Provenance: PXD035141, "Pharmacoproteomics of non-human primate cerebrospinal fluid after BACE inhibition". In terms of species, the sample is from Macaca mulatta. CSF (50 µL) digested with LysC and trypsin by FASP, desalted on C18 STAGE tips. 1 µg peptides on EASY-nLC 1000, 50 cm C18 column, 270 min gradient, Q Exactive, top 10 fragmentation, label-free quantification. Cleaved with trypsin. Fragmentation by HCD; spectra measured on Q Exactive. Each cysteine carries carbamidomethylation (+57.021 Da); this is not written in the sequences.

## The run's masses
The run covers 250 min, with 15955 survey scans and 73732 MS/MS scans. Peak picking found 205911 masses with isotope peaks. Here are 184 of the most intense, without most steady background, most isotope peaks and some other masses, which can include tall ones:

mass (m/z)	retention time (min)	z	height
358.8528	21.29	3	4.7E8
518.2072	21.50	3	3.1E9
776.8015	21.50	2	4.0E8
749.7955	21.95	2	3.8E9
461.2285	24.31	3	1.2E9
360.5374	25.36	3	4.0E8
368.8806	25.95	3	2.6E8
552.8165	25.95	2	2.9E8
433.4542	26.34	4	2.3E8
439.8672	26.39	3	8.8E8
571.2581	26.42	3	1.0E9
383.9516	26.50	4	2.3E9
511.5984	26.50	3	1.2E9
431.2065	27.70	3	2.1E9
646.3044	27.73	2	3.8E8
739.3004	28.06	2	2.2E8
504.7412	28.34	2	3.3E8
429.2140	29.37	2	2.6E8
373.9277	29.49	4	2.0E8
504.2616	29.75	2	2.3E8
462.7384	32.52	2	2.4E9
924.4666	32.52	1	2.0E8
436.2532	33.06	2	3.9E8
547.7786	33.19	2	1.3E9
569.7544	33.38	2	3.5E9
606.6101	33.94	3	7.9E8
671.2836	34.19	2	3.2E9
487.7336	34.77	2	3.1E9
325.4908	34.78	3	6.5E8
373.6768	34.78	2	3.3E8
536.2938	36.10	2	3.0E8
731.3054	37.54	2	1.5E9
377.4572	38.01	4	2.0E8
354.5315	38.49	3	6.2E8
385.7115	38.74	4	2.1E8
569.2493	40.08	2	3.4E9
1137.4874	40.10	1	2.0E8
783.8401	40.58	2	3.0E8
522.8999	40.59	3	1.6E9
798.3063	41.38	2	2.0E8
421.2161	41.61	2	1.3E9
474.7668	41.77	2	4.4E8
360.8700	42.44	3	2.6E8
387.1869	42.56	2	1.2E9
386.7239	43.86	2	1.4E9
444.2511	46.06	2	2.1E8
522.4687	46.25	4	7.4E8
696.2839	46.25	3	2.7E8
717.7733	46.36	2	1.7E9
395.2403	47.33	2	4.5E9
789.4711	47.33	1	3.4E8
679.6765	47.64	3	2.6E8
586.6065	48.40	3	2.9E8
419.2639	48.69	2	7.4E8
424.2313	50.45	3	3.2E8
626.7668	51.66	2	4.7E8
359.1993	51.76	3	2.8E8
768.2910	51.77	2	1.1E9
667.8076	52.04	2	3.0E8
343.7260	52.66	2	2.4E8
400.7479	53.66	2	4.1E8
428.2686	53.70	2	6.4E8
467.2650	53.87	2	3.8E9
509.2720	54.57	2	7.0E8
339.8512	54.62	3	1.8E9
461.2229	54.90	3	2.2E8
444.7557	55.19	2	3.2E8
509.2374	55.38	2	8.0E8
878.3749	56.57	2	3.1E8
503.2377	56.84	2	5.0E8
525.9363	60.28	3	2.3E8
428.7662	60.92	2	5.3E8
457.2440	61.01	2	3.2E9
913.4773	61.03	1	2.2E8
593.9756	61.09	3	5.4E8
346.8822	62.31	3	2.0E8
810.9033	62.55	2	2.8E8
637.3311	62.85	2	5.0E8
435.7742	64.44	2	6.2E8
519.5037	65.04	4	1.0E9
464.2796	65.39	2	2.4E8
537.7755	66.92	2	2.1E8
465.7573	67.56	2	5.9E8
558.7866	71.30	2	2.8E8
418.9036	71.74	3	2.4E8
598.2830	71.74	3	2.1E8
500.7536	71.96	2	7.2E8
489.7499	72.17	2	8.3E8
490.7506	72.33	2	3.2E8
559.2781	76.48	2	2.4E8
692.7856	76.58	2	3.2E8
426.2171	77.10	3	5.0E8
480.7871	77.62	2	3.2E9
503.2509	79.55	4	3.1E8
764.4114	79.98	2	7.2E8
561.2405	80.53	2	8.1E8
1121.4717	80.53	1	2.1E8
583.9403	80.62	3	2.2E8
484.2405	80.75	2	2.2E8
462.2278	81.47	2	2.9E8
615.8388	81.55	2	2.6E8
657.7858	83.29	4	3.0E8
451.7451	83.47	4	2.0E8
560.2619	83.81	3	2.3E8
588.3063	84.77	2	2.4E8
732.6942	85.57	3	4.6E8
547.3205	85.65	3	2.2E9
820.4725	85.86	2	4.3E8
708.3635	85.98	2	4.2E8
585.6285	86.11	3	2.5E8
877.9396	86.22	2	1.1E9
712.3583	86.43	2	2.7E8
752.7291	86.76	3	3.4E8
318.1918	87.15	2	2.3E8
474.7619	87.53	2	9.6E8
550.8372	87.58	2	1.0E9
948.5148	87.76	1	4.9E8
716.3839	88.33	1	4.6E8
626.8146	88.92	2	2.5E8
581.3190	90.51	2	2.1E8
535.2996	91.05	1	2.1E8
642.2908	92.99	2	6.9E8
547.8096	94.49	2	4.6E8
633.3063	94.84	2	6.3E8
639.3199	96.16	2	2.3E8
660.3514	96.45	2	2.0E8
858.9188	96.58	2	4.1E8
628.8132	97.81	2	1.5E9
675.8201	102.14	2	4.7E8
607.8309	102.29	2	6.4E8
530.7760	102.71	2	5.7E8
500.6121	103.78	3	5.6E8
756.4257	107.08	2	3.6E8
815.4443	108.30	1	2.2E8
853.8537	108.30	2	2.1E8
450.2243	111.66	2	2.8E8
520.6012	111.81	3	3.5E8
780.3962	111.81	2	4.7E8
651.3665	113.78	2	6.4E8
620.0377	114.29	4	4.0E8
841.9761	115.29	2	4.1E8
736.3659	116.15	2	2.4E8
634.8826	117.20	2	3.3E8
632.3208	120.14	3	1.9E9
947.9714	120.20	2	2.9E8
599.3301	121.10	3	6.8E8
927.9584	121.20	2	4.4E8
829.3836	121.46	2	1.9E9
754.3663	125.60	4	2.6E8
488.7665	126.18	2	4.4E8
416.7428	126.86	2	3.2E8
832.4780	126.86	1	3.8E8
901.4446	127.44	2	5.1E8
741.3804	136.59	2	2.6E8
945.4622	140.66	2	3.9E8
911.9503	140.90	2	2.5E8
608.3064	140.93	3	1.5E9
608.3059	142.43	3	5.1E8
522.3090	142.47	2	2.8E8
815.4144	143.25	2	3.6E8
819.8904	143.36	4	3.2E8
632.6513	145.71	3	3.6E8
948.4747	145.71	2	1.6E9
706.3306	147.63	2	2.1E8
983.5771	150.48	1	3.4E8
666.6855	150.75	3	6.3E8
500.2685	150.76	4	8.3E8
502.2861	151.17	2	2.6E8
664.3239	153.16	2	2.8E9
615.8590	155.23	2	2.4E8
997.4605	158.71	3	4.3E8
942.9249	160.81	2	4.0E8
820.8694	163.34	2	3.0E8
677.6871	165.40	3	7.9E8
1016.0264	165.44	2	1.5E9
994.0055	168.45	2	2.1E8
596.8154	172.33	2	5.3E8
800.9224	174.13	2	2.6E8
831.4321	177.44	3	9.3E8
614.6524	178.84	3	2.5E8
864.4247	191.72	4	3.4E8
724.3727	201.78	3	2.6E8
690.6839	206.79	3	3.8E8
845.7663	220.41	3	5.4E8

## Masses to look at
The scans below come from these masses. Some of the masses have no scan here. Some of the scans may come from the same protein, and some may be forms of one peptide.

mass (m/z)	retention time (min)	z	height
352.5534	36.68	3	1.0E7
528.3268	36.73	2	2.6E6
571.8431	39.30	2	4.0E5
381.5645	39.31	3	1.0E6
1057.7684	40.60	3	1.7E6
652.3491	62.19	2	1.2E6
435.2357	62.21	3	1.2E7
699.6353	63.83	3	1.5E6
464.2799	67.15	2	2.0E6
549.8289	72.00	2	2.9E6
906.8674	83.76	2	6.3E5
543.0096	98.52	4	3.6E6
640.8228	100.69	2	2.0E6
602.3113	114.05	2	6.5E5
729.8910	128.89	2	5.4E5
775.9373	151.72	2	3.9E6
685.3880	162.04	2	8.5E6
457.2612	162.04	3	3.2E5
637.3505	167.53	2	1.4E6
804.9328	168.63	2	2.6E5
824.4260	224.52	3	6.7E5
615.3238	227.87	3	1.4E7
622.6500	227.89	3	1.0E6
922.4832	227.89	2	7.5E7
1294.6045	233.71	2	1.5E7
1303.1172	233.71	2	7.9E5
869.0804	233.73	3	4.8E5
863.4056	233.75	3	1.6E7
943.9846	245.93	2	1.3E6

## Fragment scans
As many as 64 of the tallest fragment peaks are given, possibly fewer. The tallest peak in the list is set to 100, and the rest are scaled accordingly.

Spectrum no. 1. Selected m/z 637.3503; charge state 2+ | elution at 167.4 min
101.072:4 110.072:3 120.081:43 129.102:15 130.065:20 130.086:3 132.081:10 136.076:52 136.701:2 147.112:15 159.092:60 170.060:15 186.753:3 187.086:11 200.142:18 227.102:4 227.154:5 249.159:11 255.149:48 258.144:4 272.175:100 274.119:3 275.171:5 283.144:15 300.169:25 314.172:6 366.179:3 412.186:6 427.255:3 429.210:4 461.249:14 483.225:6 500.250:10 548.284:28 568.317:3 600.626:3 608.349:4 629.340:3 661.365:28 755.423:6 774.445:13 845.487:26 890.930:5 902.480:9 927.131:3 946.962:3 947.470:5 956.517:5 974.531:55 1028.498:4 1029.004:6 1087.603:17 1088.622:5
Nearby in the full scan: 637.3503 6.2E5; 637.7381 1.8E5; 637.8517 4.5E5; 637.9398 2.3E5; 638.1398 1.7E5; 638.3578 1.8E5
Assigned peaks: [(101.072, "imm Q"), (129.102, "y1-H2O"), (130.086, "y1-NH3"), (147.112, "y1"), (159.092, "imm W"), (258.144, "y2-NH3"), (272.175, "a2"), (274.119, "int. SW"), (275.171, "y2"), (300.169, "b2"), (314.172, "int. LEA"), (427.255, "int. LEAI"), (429.210, "b3"), (461.249, "y3"), (500.250, "b4"), (548.284, "y4"), (661.365, "y5"), (774.445, "y6"), (845.487, "y7"), (956.517, "y8-H2O"), (974.531, "y8"), (1087.603, "y9")]
Top hit: WLEAILSWQK
Chance of being right: 99%
From: Chromosome 20 C16orf89 homolog (C20H16orf89, A0A5F7Z7T4)

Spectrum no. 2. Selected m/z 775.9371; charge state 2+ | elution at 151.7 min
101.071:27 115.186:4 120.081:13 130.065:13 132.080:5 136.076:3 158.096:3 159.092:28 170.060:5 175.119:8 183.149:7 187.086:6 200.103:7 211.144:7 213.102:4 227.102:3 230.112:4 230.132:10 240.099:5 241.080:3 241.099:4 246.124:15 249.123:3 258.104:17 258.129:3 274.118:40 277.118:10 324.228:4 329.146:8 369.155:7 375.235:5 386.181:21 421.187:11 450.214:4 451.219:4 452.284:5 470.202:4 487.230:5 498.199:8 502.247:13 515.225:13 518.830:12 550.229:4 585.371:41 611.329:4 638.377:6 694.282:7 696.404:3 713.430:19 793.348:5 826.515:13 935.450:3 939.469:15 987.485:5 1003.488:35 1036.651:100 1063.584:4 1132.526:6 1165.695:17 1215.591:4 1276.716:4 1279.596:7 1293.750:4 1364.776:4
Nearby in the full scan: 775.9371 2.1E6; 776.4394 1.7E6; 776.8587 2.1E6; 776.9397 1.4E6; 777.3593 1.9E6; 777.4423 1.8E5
Assigned peaks: [(101.071, "imm Q"), (159.092, "imm W"), (175.119, "y1"), (183.149, "int. PL-CO"), (200.103, "int. AQ"), (211.144, "int. PL"), (227.102, "int. EP"), (230.132, "a2"), (324.228, "int. PLL"), (329.146, "int. AQE"), (369.155, "b3-NH3"), (375.235, "y3"), (386.181, "b3"), (452.284, "int. PLLQ"), (487.230, "a4"), (498.199, "b4-NH3"), (515.225, "b4"), (518.830, "y9++"), (585.371, "y5"), (638.377, "y11-H2O++"), (696.404, "y6-NH3"), (713.430, "y6"), (826.515, "y7"), (1036.651, "y9"), (1165.695, "y10"), (1276.716, "y11-NH3"), (1293.750, "y11")]
Top hit: WAQEPLLQPLSLR
Chance of being right: 99%
From: Chromosome 20 C16orf89 homolog (C20H16orf89, A0A5F7Z7T4)
Probably co-isolated: SWFEPLVEDM[Oxidation]QR (2+, m/z 776.86): b2 274.118, b3 421.187, y3 450.214, b4 550.229, y5 694.282, y6 793.348, y8 1003.488, y9 1132.526, y10 1279.596

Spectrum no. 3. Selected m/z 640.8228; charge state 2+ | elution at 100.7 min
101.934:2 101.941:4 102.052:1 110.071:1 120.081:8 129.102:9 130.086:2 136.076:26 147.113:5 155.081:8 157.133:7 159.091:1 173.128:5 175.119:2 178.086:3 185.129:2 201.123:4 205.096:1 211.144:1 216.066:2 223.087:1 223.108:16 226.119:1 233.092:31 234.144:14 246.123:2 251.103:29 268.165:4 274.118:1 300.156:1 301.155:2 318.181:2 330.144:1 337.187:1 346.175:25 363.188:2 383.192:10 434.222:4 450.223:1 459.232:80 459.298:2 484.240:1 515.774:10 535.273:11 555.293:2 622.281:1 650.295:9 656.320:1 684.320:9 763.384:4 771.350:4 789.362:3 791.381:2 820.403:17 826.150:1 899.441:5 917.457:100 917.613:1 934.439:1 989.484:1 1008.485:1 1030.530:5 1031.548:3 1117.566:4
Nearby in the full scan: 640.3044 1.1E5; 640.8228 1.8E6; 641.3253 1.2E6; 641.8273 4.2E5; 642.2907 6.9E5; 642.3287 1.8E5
Assigned peaks: [(129.102, "y1-H2O"), (130.086, "y1-NH3"), (136.076, "imm Y"), (147.113, "y1"), (155.081, "int. PG"), (173.128, "int. SL-CO"), (201.123, "int. SL"), (211.144, "int. LP"), (223.108, "a2"), (233.092, "b2-H2O"), (234.144, "y2"), (251.103, "b2"), (268.165, "int. LPG"), (346.175, "b3-H2O"), (363.188, "y3"), (383.192, "int. PGLD"), (434.222, "y4"), (450.223, "y9-H2O++"), (459.232, "y9++"), (484.240, "int. PGLDT"), (515.774, "y10++"), (535.273, "y5"), (650.295, "y6"), (763.384, "y7"), (820.403, "y8"), (899.441, "y9-H2O"), (917.457, "y9"), (1030.530, "y10"), (1117.566, "y11")]
Top hit: YSLPGLDTAESK
Chance of being right: 99%
From: Chromosome 20 C16orf89 homolog (C20H16orf89, A0A5F7Z7T4)

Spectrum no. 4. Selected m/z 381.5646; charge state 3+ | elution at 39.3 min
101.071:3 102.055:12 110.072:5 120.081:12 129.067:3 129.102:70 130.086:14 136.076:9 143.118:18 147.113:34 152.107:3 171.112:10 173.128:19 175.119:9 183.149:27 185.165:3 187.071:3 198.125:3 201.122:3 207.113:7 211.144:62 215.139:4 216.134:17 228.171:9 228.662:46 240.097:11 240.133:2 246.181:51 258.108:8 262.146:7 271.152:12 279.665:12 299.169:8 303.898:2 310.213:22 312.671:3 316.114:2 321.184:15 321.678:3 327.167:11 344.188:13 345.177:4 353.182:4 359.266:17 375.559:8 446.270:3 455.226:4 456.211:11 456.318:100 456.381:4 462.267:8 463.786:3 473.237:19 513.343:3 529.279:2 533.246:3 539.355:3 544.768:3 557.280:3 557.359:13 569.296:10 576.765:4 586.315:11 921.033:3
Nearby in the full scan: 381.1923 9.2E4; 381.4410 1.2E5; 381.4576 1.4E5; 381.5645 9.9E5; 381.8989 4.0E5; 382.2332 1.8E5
Assigned peaks: [(101.071, "imm Q"), (102.055, "imm E"), (129.102, "y1-H2O"), (130.086, "y1-NH3"), (147.113, "y1"), (183.149, "int. PL-CO"), (198.125, "b2-H2O"), (211.144, "int. PL"), (215.139, "int. LT"), (216.134, "b2"), (228.171, "y2-H2O"), (228.662, "y4++"), (240.097, "int. EQ-H2O"), (246.181, "y2"), (258.108, "int. EQ"), (310.213, "int. PLV"), (327.167, "b3-H2O"), (344.188, "b6++"), (345.177, "b3"), (359.266, "y3"), (375.559, "parent-H2O+++"), (455.226, "b4-H2O"), (456.211, "b4-NH3"), (456.318, "y4"), (473.237, "b4"), (539.355, "y5-H2O"), (557.359, "y5"), (569.296, "b5-NH3"), (586.315, "b5")]
Top hit: SKEQLTPLVK
Chance of being right: 99%
From: Apolipoprotein A-II (APOA2, P02653)

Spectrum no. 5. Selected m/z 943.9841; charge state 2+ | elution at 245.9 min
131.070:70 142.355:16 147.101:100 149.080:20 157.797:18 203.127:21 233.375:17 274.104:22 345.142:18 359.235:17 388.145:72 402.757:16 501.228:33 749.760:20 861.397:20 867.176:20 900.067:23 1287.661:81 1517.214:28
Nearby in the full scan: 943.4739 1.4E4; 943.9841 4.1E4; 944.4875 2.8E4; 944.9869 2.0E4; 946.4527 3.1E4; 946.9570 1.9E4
Assigned peaks: [(274.104, "int. GTD"), (388.145, "b4"), (501.228, "b5"), (861.397, "b8"), (1287.661, "y10")]
Top hit: [Carbamyl]-AGTDLVNFLSYFVELR
Chance of being right: 35%
From: Apolipoprotein A-II (APOA2, P02653), if the peptide is right

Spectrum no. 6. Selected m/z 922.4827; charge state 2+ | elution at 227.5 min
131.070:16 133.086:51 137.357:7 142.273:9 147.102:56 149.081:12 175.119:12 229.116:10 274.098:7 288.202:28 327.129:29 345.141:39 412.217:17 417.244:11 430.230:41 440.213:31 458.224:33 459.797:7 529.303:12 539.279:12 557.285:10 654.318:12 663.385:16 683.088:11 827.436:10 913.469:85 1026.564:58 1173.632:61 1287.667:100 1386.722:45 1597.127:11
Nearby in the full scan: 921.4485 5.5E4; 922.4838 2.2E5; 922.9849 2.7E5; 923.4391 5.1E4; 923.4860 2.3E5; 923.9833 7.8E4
Assigned peaks: [(175.119, "y1"), (229.116, "int. DL"), (288.202, "y2"), (327.129, "b4-H2O"), (345.141, "b4"), (417.244, "y3"), (430.230, "a5"), (440.213, "b5-H2O"), (458.224, "b5"), (539.279, "b6-H2O"), (557.285, "b6"), (654.318, "b7-NH3"), (663.385, "y5"), (913.469, "y7"), (1026.564, "y8"), (1173.632, "y9"), (1287.667, "y10"), (1386.722, "y11")]
Top hit: AGTDLVNFLSYFVELR
Chance of being right: 99%
From: Apolipoprotein A-II (APOA2, P02653)

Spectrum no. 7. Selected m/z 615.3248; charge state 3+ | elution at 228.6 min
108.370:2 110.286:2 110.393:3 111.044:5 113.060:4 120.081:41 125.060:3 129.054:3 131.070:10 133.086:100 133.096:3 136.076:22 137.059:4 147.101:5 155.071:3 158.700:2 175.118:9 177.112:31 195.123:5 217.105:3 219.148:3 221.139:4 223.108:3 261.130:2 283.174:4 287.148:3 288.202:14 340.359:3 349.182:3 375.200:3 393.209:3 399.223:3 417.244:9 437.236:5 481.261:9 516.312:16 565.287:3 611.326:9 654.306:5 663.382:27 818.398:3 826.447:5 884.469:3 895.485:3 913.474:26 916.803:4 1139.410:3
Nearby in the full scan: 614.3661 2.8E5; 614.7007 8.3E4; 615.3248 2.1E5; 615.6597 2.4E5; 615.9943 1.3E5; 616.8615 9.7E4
The same neutral mass as scan 6, at another charge. Recurring here: scan 6's y1, y2, y3, y5 and y7.
Assigned peaks: [(120.081, "imm F"), (136.076, "imm Y"), (175.118, "y1"), (288.202, "y2"), (375.200, "int. NFL"), (417.244, "y3"), (516.312, "y4"), (654.306, "b7-NH3"), (663.382, "y5"), (818.398, "b8"), (826.447, "y6"), (913.474, "y7")]
Top hit: AGTDLVNFLSYFVELR
Chance of being right: 99%
From: Apolipoprotein A-II (APOA2, P02653)

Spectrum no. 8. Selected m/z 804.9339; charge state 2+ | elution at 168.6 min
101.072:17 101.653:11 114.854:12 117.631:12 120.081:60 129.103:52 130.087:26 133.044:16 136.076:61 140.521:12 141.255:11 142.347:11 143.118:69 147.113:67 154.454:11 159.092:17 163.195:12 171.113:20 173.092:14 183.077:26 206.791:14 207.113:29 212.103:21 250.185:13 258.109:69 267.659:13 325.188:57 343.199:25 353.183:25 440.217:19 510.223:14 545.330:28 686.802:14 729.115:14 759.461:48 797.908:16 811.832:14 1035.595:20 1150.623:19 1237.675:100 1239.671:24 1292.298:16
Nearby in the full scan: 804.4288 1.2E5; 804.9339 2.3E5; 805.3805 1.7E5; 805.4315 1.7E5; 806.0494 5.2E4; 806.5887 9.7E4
Assigned peaks: [(129.103, "y1-H2O"), (130.087, "y1-NH3"), (136.076, "imm Y"), (143.118, "int. GI-CO"), (147.113, "y1"), (171.113, "int. GI"), (173.092, "a2"), (183.077, "b2-H2O"), (258.109, "b3"), (353.183, "b4-H2O"), (440.217, "b5-H2O"), (545.330, "y5"), (759.461, "y7"), (1237.675, "y11")]
Top hit: EAGISDYLTIGELVK via the M+1 peak
Chance of being right: 99%
From: Alpha-L-fucosidase (FUCA2, A0A5F8AA32)

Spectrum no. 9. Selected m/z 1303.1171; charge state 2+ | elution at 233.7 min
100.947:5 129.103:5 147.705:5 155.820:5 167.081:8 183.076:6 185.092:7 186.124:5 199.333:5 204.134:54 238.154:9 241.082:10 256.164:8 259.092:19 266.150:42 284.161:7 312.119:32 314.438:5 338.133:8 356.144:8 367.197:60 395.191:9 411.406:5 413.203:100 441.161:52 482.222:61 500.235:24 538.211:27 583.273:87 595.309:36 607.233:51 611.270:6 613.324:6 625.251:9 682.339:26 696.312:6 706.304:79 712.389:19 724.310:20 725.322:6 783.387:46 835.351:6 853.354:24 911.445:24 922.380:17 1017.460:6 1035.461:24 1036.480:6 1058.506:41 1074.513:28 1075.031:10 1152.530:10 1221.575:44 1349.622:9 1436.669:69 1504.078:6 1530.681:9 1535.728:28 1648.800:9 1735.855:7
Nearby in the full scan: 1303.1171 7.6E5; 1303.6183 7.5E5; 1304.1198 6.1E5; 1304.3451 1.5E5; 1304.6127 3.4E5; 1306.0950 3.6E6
Assigned peaks: [(129.103, "y1-H2O"), (167.081, "int. PS-H2O"), (183.076, "b2-NH3"), (185.092, "int. PS"), (186.124, "y2-H2O"), (204.134, "y2"), (241.082, "int. EE-H2O"), (259.092, "int. EE"), (266.150, "int. PSV-H2O"), (284.161, "int. PSV"), (312.119, "b3-NH3"), (338.133, "int. EEP-H2O"), (356.144, "int. EEP"), (367.197, "y3"), (413.203, "int. EPSV"), (441.161, "b4-NH3"), (482.222, "y4"), (500.235, "int. PSVES"), (538.211, "b5-NH3"), (583.273, "y5"), (625.251, "b6-NH3"), (682.339, "y6"), (724.310, "b7-NH3"), (783.387, "y7"), (853.354, "b8-NH3"), (911.445, "y8"), (1058.506, "y9"), (1074.513, "y19++"), (1152.530, "b11-NH3"), (1221.575, "y10"), (1349.622, "y11"), (1436.669, "y12"), (1530.681, "b14-NH3"), (1535.728, "y13"), (1648.800, "y14"), (1735.855, "y15")]
Top hit: QAEEPSVESLVSQYFQTVTDYGK
Chance of being right: 99%
From: Apolipoprotein A-II (APOA2, P02653)

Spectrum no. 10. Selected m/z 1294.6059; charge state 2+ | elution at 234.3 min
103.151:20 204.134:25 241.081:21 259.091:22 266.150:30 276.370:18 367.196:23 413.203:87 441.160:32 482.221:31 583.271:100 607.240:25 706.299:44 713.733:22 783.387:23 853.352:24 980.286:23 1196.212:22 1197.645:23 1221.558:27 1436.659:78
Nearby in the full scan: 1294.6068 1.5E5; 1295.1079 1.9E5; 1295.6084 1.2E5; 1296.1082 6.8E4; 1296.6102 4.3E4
Compared with scan 9, the neutral mass is about 17.02 Da lighter. The peaks in common include scan 9's y2, y3, y4, y5, y7, y10 and y12.
Assigned peaks: [(204.134, "y2"), (241.081, "int. EE-H2O"), (259.091, "int. EE"), (367.196, "y3"), (413.203, "int. EPSV"), (441.160, "b4"), (482.221, "y4"), (583.271, "y5"), (607.240, "b6-H2O"), (706.299, "b7-H2O"), (783.387, "y7"), (853.352, "b8"), (1221.558, "y10"), (1436.659, "y12")]
Top hit: [Gln->pyro-Glu]-QAEEPSVESLVSQYFQTVTDYGK
Chance of being right: 90%
From: Apolipoprotein A-II (APOA2, P02653)

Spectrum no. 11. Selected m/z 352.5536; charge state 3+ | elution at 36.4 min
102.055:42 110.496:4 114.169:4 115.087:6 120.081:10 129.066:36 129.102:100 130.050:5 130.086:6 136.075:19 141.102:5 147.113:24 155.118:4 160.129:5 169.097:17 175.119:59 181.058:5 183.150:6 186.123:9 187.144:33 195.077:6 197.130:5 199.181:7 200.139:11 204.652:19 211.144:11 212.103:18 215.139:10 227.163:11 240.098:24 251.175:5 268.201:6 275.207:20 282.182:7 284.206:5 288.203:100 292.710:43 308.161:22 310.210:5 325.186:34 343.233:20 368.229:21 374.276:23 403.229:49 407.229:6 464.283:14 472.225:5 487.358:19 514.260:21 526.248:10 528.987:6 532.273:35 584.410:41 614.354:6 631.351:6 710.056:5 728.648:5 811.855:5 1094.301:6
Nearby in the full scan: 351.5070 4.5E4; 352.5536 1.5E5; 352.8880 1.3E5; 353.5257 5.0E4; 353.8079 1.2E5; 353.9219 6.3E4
Assigned peaks: [(102.055, "a1"), (129.102, "y1-H2O"), (130.086, "y1-NH3"), (147.113, "y1"), (240.098, "b2-H2O"), (275.207, "y2"), (292.710, "y5++"), (310.210, "int. PLV"), (343.233, "y6++"), (374.276, "y3"), (487.358, "y4"), (584.410, "y5")]
Top hit: EQLTPLVKK
Chance of being right: 98%
From: Apolipoprotein A-II (APOA2, P02653)

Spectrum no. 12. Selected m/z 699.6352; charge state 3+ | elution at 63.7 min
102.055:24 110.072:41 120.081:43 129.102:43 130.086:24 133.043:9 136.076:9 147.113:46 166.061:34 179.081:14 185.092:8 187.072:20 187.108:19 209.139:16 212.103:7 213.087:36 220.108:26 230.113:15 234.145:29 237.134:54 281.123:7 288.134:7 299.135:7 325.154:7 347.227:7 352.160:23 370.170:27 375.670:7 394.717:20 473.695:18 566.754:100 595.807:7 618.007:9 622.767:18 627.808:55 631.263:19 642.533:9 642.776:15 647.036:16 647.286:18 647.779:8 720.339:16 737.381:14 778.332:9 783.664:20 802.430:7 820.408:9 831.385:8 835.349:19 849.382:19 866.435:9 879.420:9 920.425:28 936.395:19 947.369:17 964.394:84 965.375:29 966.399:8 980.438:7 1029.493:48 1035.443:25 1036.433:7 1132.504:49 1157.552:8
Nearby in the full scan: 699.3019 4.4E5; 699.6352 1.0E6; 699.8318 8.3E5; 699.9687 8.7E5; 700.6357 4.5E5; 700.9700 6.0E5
Assigned peaks: [(102.055, "imm E"), (120.081, "imm F"), (129.102, "y1-H2O"), (130.086, "y1-NH3"), (133.043, "imm C(cam)"), (147.113, "y1"), (185.092, "int. PD-CO"), (187.072, "int. EG"), (213.087, "int. PD"), (234.145, "y2"), (347.227, "y3"), (352.160, "y6-NH3++"), (473.695, "b8-H2O++"), (566.754, "y10++"), (622.767, "y11-NH3++"), (631.263, "b5"), (720.339, "y6"), (778.332, "b6"), (831.385, "y7-H2O"), (835.349, "b7"), (849.382, "y7"), (920.425, "y8"), (936.395, "a8"), (947.369, "b8-NH3"), (964.394, "b8"), (966.399, "b17-H2O++"), (1035.443, "y9"), (1132.504, "y10")]
Top hit: QREGCFGEPDAEDEELSK via the M+1 peak
Chance of being right: 99%
From: Chromosome 20 C16orf89 homolog (C20H16orf89, A0A5F7Z7T4)

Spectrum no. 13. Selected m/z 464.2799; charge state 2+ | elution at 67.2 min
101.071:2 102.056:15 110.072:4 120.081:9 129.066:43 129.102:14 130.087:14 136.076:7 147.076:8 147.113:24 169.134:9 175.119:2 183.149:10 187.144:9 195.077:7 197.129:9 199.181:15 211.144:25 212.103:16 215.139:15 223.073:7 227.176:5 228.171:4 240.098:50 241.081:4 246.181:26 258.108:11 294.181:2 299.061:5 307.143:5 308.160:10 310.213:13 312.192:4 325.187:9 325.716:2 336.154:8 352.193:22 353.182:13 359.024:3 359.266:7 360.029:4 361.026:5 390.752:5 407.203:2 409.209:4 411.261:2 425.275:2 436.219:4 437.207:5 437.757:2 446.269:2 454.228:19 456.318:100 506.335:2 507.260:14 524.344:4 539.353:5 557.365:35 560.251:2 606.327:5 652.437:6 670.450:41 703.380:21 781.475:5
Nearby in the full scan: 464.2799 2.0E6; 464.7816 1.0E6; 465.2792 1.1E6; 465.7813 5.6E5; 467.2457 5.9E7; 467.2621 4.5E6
Relative to scan 11, the neutral mass is about 128.09 Da lighter. Shared peaks include scan 11's y1. Shifted by that mass: that scan's y3 to 246.181 (y2 here), y4 to 359.266 (y3 here), y5 to 456.318 (y4 here).
Assigned peaks: [(101.071, "imm Q"), (102.056, "a1"), (129.102, "y1-H2O"), (130.087, "y1-NH3"), (147.113, "y1"), (183.149, "int. PL-CO"), (187.144, "int. LT-CO"), (197.129, "int. LT-H2O"), (211.144, "int. PL"), (215.139, "int. LT"), (228.171, "y2-H2O"), (240.098, "b2-H2O"), (241.081, "b2-NH3"), (246.181, "y2"), (258.108, "b2"), (294.181, "int. LTP-H2O"), (310.213, "int. PLV"), (312.192, "int. LTP"), (353.182, "b3-H2O"), (359.266, "y3"), (390.752, "y7-H2O++"), (411.261, "int. TPLV"), (425.275, "int. LTPL"), (454.228, "b4-H2O"), (456.318, "y4"), (539.353, "y5-H2O"), (557.365, "y5"), (652.437, "y6-H2O"), (670.450, "y6"), (781.475, "y7-NH3")]
Top hit: EQLTPLVK
Chance of being right: 99%
From: Apolipoprotein A-II (APOA2, P02653)

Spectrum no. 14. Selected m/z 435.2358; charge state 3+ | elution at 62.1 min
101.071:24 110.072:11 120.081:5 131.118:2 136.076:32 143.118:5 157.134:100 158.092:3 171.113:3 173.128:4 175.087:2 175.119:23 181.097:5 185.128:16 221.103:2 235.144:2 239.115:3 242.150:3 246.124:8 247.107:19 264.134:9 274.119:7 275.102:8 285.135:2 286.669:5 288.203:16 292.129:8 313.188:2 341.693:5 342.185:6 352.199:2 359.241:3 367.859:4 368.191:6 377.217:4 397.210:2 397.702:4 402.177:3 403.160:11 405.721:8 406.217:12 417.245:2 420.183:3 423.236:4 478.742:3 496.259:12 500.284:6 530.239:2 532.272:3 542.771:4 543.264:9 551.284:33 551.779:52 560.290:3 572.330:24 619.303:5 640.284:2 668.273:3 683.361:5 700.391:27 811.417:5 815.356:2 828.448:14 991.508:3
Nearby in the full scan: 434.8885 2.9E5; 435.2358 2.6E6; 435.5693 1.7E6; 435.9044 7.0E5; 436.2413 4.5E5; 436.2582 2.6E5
Assigned peaks: [(101.071, "imm Q"), (110.072, "imm H"), (120.081, "imm F"), (136.076, "imm Y"), (157.134, "a2"), (158.092, "y1-NH3"), (175.119, "y1"), (185.128, "b2"), (242.150, "int. IQ"), (264.134, "int. QY-CO"), (285.135, "int. HF"), (286.669, "y4++"), (288.203, "y2"), (292.129, "int. QY"), (313.188, "b3"), (342.185, "y5-NH3++"), (406.217, "y6-NH3++"), (496.259, "y7++"), (551.779, "y8-NH3++"), (560.290, "y8++"), (572.330, "y4"), (683.361, "y5-NH3"), (700.391, "y5"), (811.417, "y6-NH3"), (828.448, "y6"), (991.508, "y7")]
Top hit: AIQYQQHFLR
Chance of being right: 99%
From: Chromosome 20 C16orf89 homolog (C20H16orf89, A0A5F7Z7T4)

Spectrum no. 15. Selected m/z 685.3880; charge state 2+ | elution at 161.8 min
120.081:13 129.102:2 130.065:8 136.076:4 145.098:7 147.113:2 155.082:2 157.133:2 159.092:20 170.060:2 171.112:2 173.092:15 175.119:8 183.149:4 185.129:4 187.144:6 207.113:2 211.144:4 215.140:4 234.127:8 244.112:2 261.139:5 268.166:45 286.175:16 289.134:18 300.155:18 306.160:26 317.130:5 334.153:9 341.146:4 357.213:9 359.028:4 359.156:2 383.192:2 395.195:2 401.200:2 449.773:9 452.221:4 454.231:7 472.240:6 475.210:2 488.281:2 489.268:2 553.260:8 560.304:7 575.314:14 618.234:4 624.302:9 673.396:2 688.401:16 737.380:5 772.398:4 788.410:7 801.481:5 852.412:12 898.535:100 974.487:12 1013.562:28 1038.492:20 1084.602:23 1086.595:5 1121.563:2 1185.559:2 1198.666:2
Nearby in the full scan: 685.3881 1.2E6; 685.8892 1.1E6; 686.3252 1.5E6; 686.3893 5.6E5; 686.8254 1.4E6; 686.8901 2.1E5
Assigned peaks: [(145.098, "a2"), (155.082, "b2-H2O"), (157.133, "int. IA-CO"), (173.092, "b2"), (175.119, "y1"), (183.149, "int. PI-CO"), (185.129, "int. IA"), (187.144, "int. TI-CO"), (211.144, "int. PI"), (215.140, "int. TI"), (268.166, "b3-H2O"), (286.175, "b3"), (300.155, "int. IAD"), (357.213, "b4"), (401.200, "int. TIAD"), (449.773, "y8++"), (454.231, "b5-H2O"), (472.240, "b5"), (488.281, "y4"), (575.314, "y5"), (688.401, "y6"), (801.481, "y7"), (898.535, "y8"), (1013.562, "y9"), (1084.602, "y10")]
Top hit: ATIADPILSALER
Chance of being right: 99%
From: Chromosome 20 C16orf89 homolog (C20H16orf89, A0A5F7Z7T4)
Probably co-isolated: WFWDLATGTM[Oxidation]K (2+, m/z 686.33): y1 147.113, b2 334.153, y3 395.195, y4 452.221, y6 624.302, y8 852.412, y9 1038.492, y10 1185.559

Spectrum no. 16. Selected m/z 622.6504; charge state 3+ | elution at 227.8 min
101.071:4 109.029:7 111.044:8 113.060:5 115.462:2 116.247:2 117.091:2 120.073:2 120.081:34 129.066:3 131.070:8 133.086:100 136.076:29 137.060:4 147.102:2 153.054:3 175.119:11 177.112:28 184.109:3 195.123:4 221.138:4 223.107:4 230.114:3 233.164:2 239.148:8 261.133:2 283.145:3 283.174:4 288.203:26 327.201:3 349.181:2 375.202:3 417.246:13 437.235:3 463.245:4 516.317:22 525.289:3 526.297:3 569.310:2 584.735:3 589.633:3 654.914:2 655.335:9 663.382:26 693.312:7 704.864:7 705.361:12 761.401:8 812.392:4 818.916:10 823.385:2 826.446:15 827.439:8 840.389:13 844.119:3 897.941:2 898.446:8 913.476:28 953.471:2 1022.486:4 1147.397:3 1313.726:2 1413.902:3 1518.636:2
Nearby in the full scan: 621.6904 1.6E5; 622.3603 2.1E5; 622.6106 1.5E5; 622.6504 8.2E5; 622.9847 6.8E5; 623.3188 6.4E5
Assigned peaks: no assignments
Top hit: not identified

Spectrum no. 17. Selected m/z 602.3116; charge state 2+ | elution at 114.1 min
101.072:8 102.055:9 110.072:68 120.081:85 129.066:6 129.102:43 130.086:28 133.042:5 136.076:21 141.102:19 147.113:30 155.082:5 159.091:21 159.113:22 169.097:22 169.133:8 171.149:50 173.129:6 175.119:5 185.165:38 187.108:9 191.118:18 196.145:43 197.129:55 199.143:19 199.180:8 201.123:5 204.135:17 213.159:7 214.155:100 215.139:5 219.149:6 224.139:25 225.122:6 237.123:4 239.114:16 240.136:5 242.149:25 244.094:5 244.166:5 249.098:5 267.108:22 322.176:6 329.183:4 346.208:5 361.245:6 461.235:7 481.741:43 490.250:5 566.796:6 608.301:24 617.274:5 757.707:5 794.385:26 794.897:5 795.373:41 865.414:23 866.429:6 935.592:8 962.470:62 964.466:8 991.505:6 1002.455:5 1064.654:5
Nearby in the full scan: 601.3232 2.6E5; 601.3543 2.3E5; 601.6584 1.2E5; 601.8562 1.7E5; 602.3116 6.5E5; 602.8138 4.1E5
Assigned peaks: [(101.072, "a1"), (120.081, "imm F"), (129.102, "y1-H2O"), (130.086, "y1-NH3"), (141.102, "int. PA-CO"), (147.113, "y1"), (159.091, "imm W"), (169.097, "int. PA"), (201.123, "y2-NH3"), (214.155, "a2"), (224.139, "b2-H2O"), (225.122, "b2-NH3"), (242.149, "b2"), (244.094, "int. DQ"), (322.176, "b3-NH3"), (329.183, "y3-NH3"), (346.208, "y3"), (461.235, "y4"), (481.741, "y8++"), (608.301, "y5"), (617.274, "int. PAWFD"), (794.385, "y6"), (865.414, "y7"), (962.470, "y8")]
Top hit: QLPAWFDQAK
Chance of being right: 99%
From: Alpha-L-fucosidase (FUCA2, A0A5F8AA32)

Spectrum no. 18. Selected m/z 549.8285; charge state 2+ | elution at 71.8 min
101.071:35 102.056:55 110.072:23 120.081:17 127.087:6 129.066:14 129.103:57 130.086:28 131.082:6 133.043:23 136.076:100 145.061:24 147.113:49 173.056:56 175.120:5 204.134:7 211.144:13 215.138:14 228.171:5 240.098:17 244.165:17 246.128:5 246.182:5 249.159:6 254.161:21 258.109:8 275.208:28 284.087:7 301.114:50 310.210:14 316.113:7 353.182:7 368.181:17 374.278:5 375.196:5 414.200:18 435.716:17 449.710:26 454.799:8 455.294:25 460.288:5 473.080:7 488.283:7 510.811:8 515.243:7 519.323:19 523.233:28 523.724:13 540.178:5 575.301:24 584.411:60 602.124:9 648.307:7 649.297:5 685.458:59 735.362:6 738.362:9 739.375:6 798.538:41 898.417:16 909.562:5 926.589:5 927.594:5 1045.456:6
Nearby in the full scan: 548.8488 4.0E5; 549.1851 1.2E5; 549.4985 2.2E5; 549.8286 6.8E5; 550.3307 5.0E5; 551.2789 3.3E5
Compared with scan 11, the neutral mass is about 43.00 Da heavier. Recurring here: that scan's y1, y2, y3 and y5.
Assigned peaks: [(101.071, "imm Q"), (102.056, "imm E"), (129.103, "y1-H2O"), (130.086, "y1-NH3"), (145.061, "a1"), (147.113, "y1"), (173.056, "b1"), (275.208, "y2"), (284.087, "b2-NH3"), (301.114, "b2"), (310.210, "int. PLV"), (374.278, "y3"), (414.200, "b3"), (454.799, "y8-H2O++"), (455.294, "y8-NH3++"), (515.243, "b4"), (584.411, "y5"), (685.458, "y6"), (798.538, "y7"), (909.562, "y8-NH3"), (926.589, "y8"), (927.594, "y8 isotope")]
Top hit: [Carbamyl]-EQLTPLVKK
Chance of being right: 90%
From: Apolipoprotein A-II (APOA2, P02653)

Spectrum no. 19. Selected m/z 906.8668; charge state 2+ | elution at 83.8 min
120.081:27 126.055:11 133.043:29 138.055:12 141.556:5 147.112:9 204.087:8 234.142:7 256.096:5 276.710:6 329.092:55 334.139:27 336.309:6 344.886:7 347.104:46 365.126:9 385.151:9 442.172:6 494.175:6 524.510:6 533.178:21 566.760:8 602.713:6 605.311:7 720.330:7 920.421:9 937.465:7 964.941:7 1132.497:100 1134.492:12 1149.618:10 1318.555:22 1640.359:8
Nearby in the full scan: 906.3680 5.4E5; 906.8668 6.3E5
Assigned peaks: [(120.081, "imm F"), (133.043, "imm C(cam)"), (147.112, "y1"), (234.142, "y2"), (329.092, "b3-H2O"), (334.139, "int. FGE"), (347.104, "b3"), (365.126, "int. GCF"), (494.175, "b4"), (533.178, "b5-H2O"), (566.760, "y10++"), (605.311, "y5"), (720.330, "y6"), (920.421, "y8"), (1132.497, "y10"), (1318.555, "y12")]
Top hit: EGCFGEPDAEDEELSK via the M+1 peak
Chance of being right: 99%
From: Chromosome 20 C16orf89 homolog (C20H16orf89, A0A5F7Z7T4)

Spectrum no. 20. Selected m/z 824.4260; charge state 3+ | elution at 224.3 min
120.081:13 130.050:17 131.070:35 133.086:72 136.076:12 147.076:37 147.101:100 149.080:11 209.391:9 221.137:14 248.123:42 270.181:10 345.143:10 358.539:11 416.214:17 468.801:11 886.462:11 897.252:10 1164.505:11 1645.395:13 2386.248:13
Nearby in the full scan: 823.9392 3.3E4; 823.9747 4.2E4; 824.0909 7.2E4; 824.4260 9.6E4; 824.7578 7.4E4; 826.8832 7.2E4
Assigned peaks: [(120.081, "imm F"), (130.050, "y1-NH3"), (136.076, "imm Y"), (147.076, "y1"), (248.123, "y2"), (345.143, "b4"), (416.214, "y4")]
Top hit: AGTDLVNFLSYFVELRTQPATQ via the M+1 peak
Chance of being right: 60%
From: Apolipoprotein A-II (APOA2, P02653), if the peptide is right

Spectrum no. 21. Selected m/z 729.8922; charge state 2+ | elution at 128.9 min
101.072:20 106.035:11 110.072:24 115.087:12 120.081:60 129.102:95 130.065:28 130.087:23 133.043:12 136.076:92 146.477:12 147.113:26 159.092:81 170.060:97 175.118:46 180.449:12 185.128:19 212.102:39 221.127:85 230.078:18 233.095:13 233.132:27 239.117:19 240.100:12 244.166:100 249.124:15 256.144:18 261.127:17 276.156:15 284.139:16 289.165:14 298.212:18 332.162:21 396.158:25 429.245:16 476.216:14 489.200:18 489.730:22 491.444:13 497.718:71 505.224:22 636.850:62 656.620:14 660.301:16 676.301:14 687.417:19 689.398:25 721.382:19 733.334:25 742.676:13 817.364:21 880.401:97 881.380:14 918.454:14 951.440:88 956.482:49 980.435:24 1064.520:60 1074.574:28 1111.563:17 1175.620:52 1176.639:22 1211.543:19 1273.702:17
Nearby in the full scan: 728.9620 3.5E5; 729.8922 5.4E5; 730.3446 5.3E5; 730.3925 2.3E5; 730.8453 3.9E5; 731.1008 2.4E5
Assigned peaks: [(101.072, "imm Q"), (120.081, "imm F"), (129.102, "y1-H2O"), (130.087, "y1-NH3"), (147.113, "y1"), (159.092, "imm W"), (244.166, "y2"), (256.144, "a2"), (284.139, "b2"), (429.245, "y4"), (636.850, "y12++"), (689.398, "y6"), (721.382, "parent-NH3++")]
Top hit: WPTSGQLFLGQPK
Chance of being right: 90%
From: Alpha-L-fucosidase (FUCA2, A0A5F8AA32)

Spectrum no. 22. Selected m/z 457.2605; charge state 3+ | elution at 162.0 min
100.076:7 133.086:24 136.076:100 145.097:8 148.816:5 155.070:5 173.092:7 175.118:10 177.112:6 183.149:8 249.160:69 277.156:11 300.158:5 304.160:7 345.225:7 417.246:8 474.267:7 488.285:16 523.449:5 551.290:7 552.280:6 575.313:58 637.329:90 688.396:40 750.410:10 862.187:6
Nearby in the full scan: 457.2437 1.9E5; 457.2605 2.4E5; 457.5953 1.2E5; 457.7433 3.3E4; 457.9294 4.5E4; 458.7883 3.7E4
The same neutral mass as scan 15, in a different charge state and at about the same time. Shared peaks include that scan's b2, y1, y4, y5 and y6.
Assigned peaks: [(145.097, "a2"), (173.092, "b2"), (175.118, "y1"), (304.160, "y2"), (417.246, "y3"), (488.285, "y4"), (551.290, "b6-H2O"), (575.313, "y5"), (688.396, "y6")]
Top hit: ATIADPILSALER
Chance of being right: 99%
From: Chromosome 20 C16orf89 homolog (C20H16orf89, A0A5F7Z7T4)

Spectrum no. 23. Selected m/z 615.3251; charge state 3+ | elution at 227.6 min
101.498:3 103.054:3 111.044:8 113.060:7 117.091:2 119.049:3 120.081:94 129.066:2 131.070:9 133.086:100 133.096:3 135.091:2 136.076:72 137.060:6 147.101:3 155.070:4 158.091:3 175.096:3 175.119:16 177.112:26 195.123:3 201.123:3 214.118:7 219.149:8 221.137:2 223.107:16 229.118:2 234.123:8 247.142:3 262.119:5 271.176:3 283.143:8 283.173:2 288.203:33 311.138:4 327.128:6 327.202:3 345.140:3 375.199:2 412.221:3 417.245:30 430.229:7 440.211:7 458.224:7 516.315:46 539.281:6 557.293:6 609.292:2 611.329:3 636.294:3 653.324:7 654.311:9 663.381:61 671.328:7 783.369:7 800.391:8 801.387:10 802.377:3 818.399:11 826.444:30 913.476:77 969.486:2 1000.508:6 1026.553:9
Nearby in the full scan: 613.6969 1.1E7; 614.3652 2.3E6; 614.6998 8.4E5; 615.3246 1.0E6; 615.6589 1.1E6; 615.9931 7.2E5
Same precursor as scan 7. The peaks in common include that scan's b8, y1, y2, y3, y4, y5, y6 and y7.
Assigned peaks: [(120.081, "imm F"), (129.066, "b2"), (136.076, "imm Y"), (158.091, "y1-NH3"), (175.119, "y1"), (201.123, "int. LS"), (214.118, "int. VN"), (219.149, "int. FV-CO"), (229.118, "int. DL"), (234.123, "int. NF-CO"), (247.142, "int. FV"), (262.119, "int. NF"), (271.176, "y2-NH3"), (283.143, "int. YF-CO"), (288.203, "y2"), (311.138, "int. YF"), (327.128, "b4-H2O"), (327.202, "int. LVN"), (345.140, "b4"), (375.199, "int. NFL"), (417.245, "y3"), (430.229, "a5"), (440.211, "b5-H2O"), (458.224, "b5"), (516.315, "y4"), (539.281, "b6-H2O"), (557.293, "b6"), (653.324, "b7-H2O"), (654.311, "b7-NH3"), (663.381, "y5"), (671.328, "b7"), (800.391, "b8-H2O"), (818.399, "b8"), (826.444, "y6"), (913.476, "y7"), (1000.508, "b10-H2O"), (1026.553, "y8")]
Top hit: AGTDLVNFLSYFVELR
Chance of being right: 99%
From: Apolipoprotein A-II (APOA2, P02653)

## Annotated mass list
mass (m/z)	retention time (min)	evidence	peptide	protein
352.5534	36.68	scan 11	EQLTPLVKK	APOA2
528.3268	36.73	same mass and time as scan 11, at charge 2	EQLTPLVKK	APOA2
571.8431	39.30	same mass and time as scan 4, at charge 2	SKEQLTPLVK	APOA2
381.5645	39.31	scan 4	SKEQLTPLVK	APOA2
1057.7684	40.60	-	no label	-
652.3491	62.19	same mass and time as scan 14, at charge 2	AIQYQQHFLR	C20H16orf89
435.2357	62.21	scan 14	AIQYQQHFLR	C20H16orf89
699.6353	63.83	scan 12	QREGCFGEPDAEDEELSK via the M+1 peak	C20H16orf89
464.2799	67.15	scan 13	EQLTPLVK	APOA2
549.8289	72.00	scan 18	[Carbamyl]-EQLTPLVKK	APOA2
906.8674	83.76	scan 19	EGCFGEPDAEDEELSK via the M+1 peak	C20H16orf89
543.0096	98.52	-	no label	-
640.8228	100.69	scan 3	YSLPGLDTAESK	C20H16orf89
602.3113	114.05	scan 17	QLPAWFDQAK	FUCA2
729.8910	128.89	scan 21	WPTSGQLFLGQPK	FUCA2
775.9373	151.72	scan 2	WAQEPLLQPLSLR	C20H16orf89
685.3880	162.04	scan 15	ATIADPILSALER	C20H16orf89
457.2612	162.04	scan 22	ATIADPILSALER	C20H16orf89
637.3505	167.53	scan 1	WLEAILSWQK	C20H16orf89
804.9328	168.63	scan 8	EAGISDYLTIGELVK via the M+1 peak	FUCA2
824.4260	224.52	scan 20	AGTDLVNFLSYFVELRTQPATQ via the M+1 peak (uncertain)	APOA2, if the peptide is right
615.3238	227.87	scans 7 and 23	AGTDLVNFLSYFVELR	APOA2
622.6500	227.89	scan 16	no label	-
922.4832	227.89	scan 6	AGTDLVNFLSYFVELR	APOA2
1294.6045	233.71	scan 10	[Gln->pyro-Glu]-QAEEPSVESLVSQYFQTVTDYGK	APOA2
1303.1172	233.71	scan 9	QAEEPSVESLVSQYFQTVTDYGK	APOA2
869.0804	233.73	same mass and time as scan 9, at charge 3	QAEEPSVESLVSQYFQTVTDYGK	APOA2
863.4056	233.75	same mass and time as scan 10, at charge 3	[Gln->pyro-Glu]-QAEEPSVESLVSQYFQTVTDYGK	APOA2
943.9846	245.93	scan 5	[Carbamyl]-AGTDLVNFLSYFVELR (only a guess)	APOA2, if the peptide is right

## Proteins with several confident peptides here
- Scans 1, 2, 3, 12, 14, 15, 19 and 22: 7 peptides of Chromosome 20 C16orf89 homolog (C20H16orf89, A0A5F7Z7T4). These scans cover residues 21-45, 79-91 and 334-371 of its 424 residues.
- Scans 4, 6, 7, 9, 10, 11, 13, 18 and 23: 5 peptides of Apolipoprotein A-II (APOA2, P02653). These scans cover residues 1-23 and 45-71 of its 77 residues. Scans 5 and 20 may belong here too.
- Scans 8, 17 and 21: 3 peptides of Alpha-L-fucosidase (FUCA2, A0A5F8AA32). These scans cover residues 43-52, 305-319 and 400-412 of its 465 residues.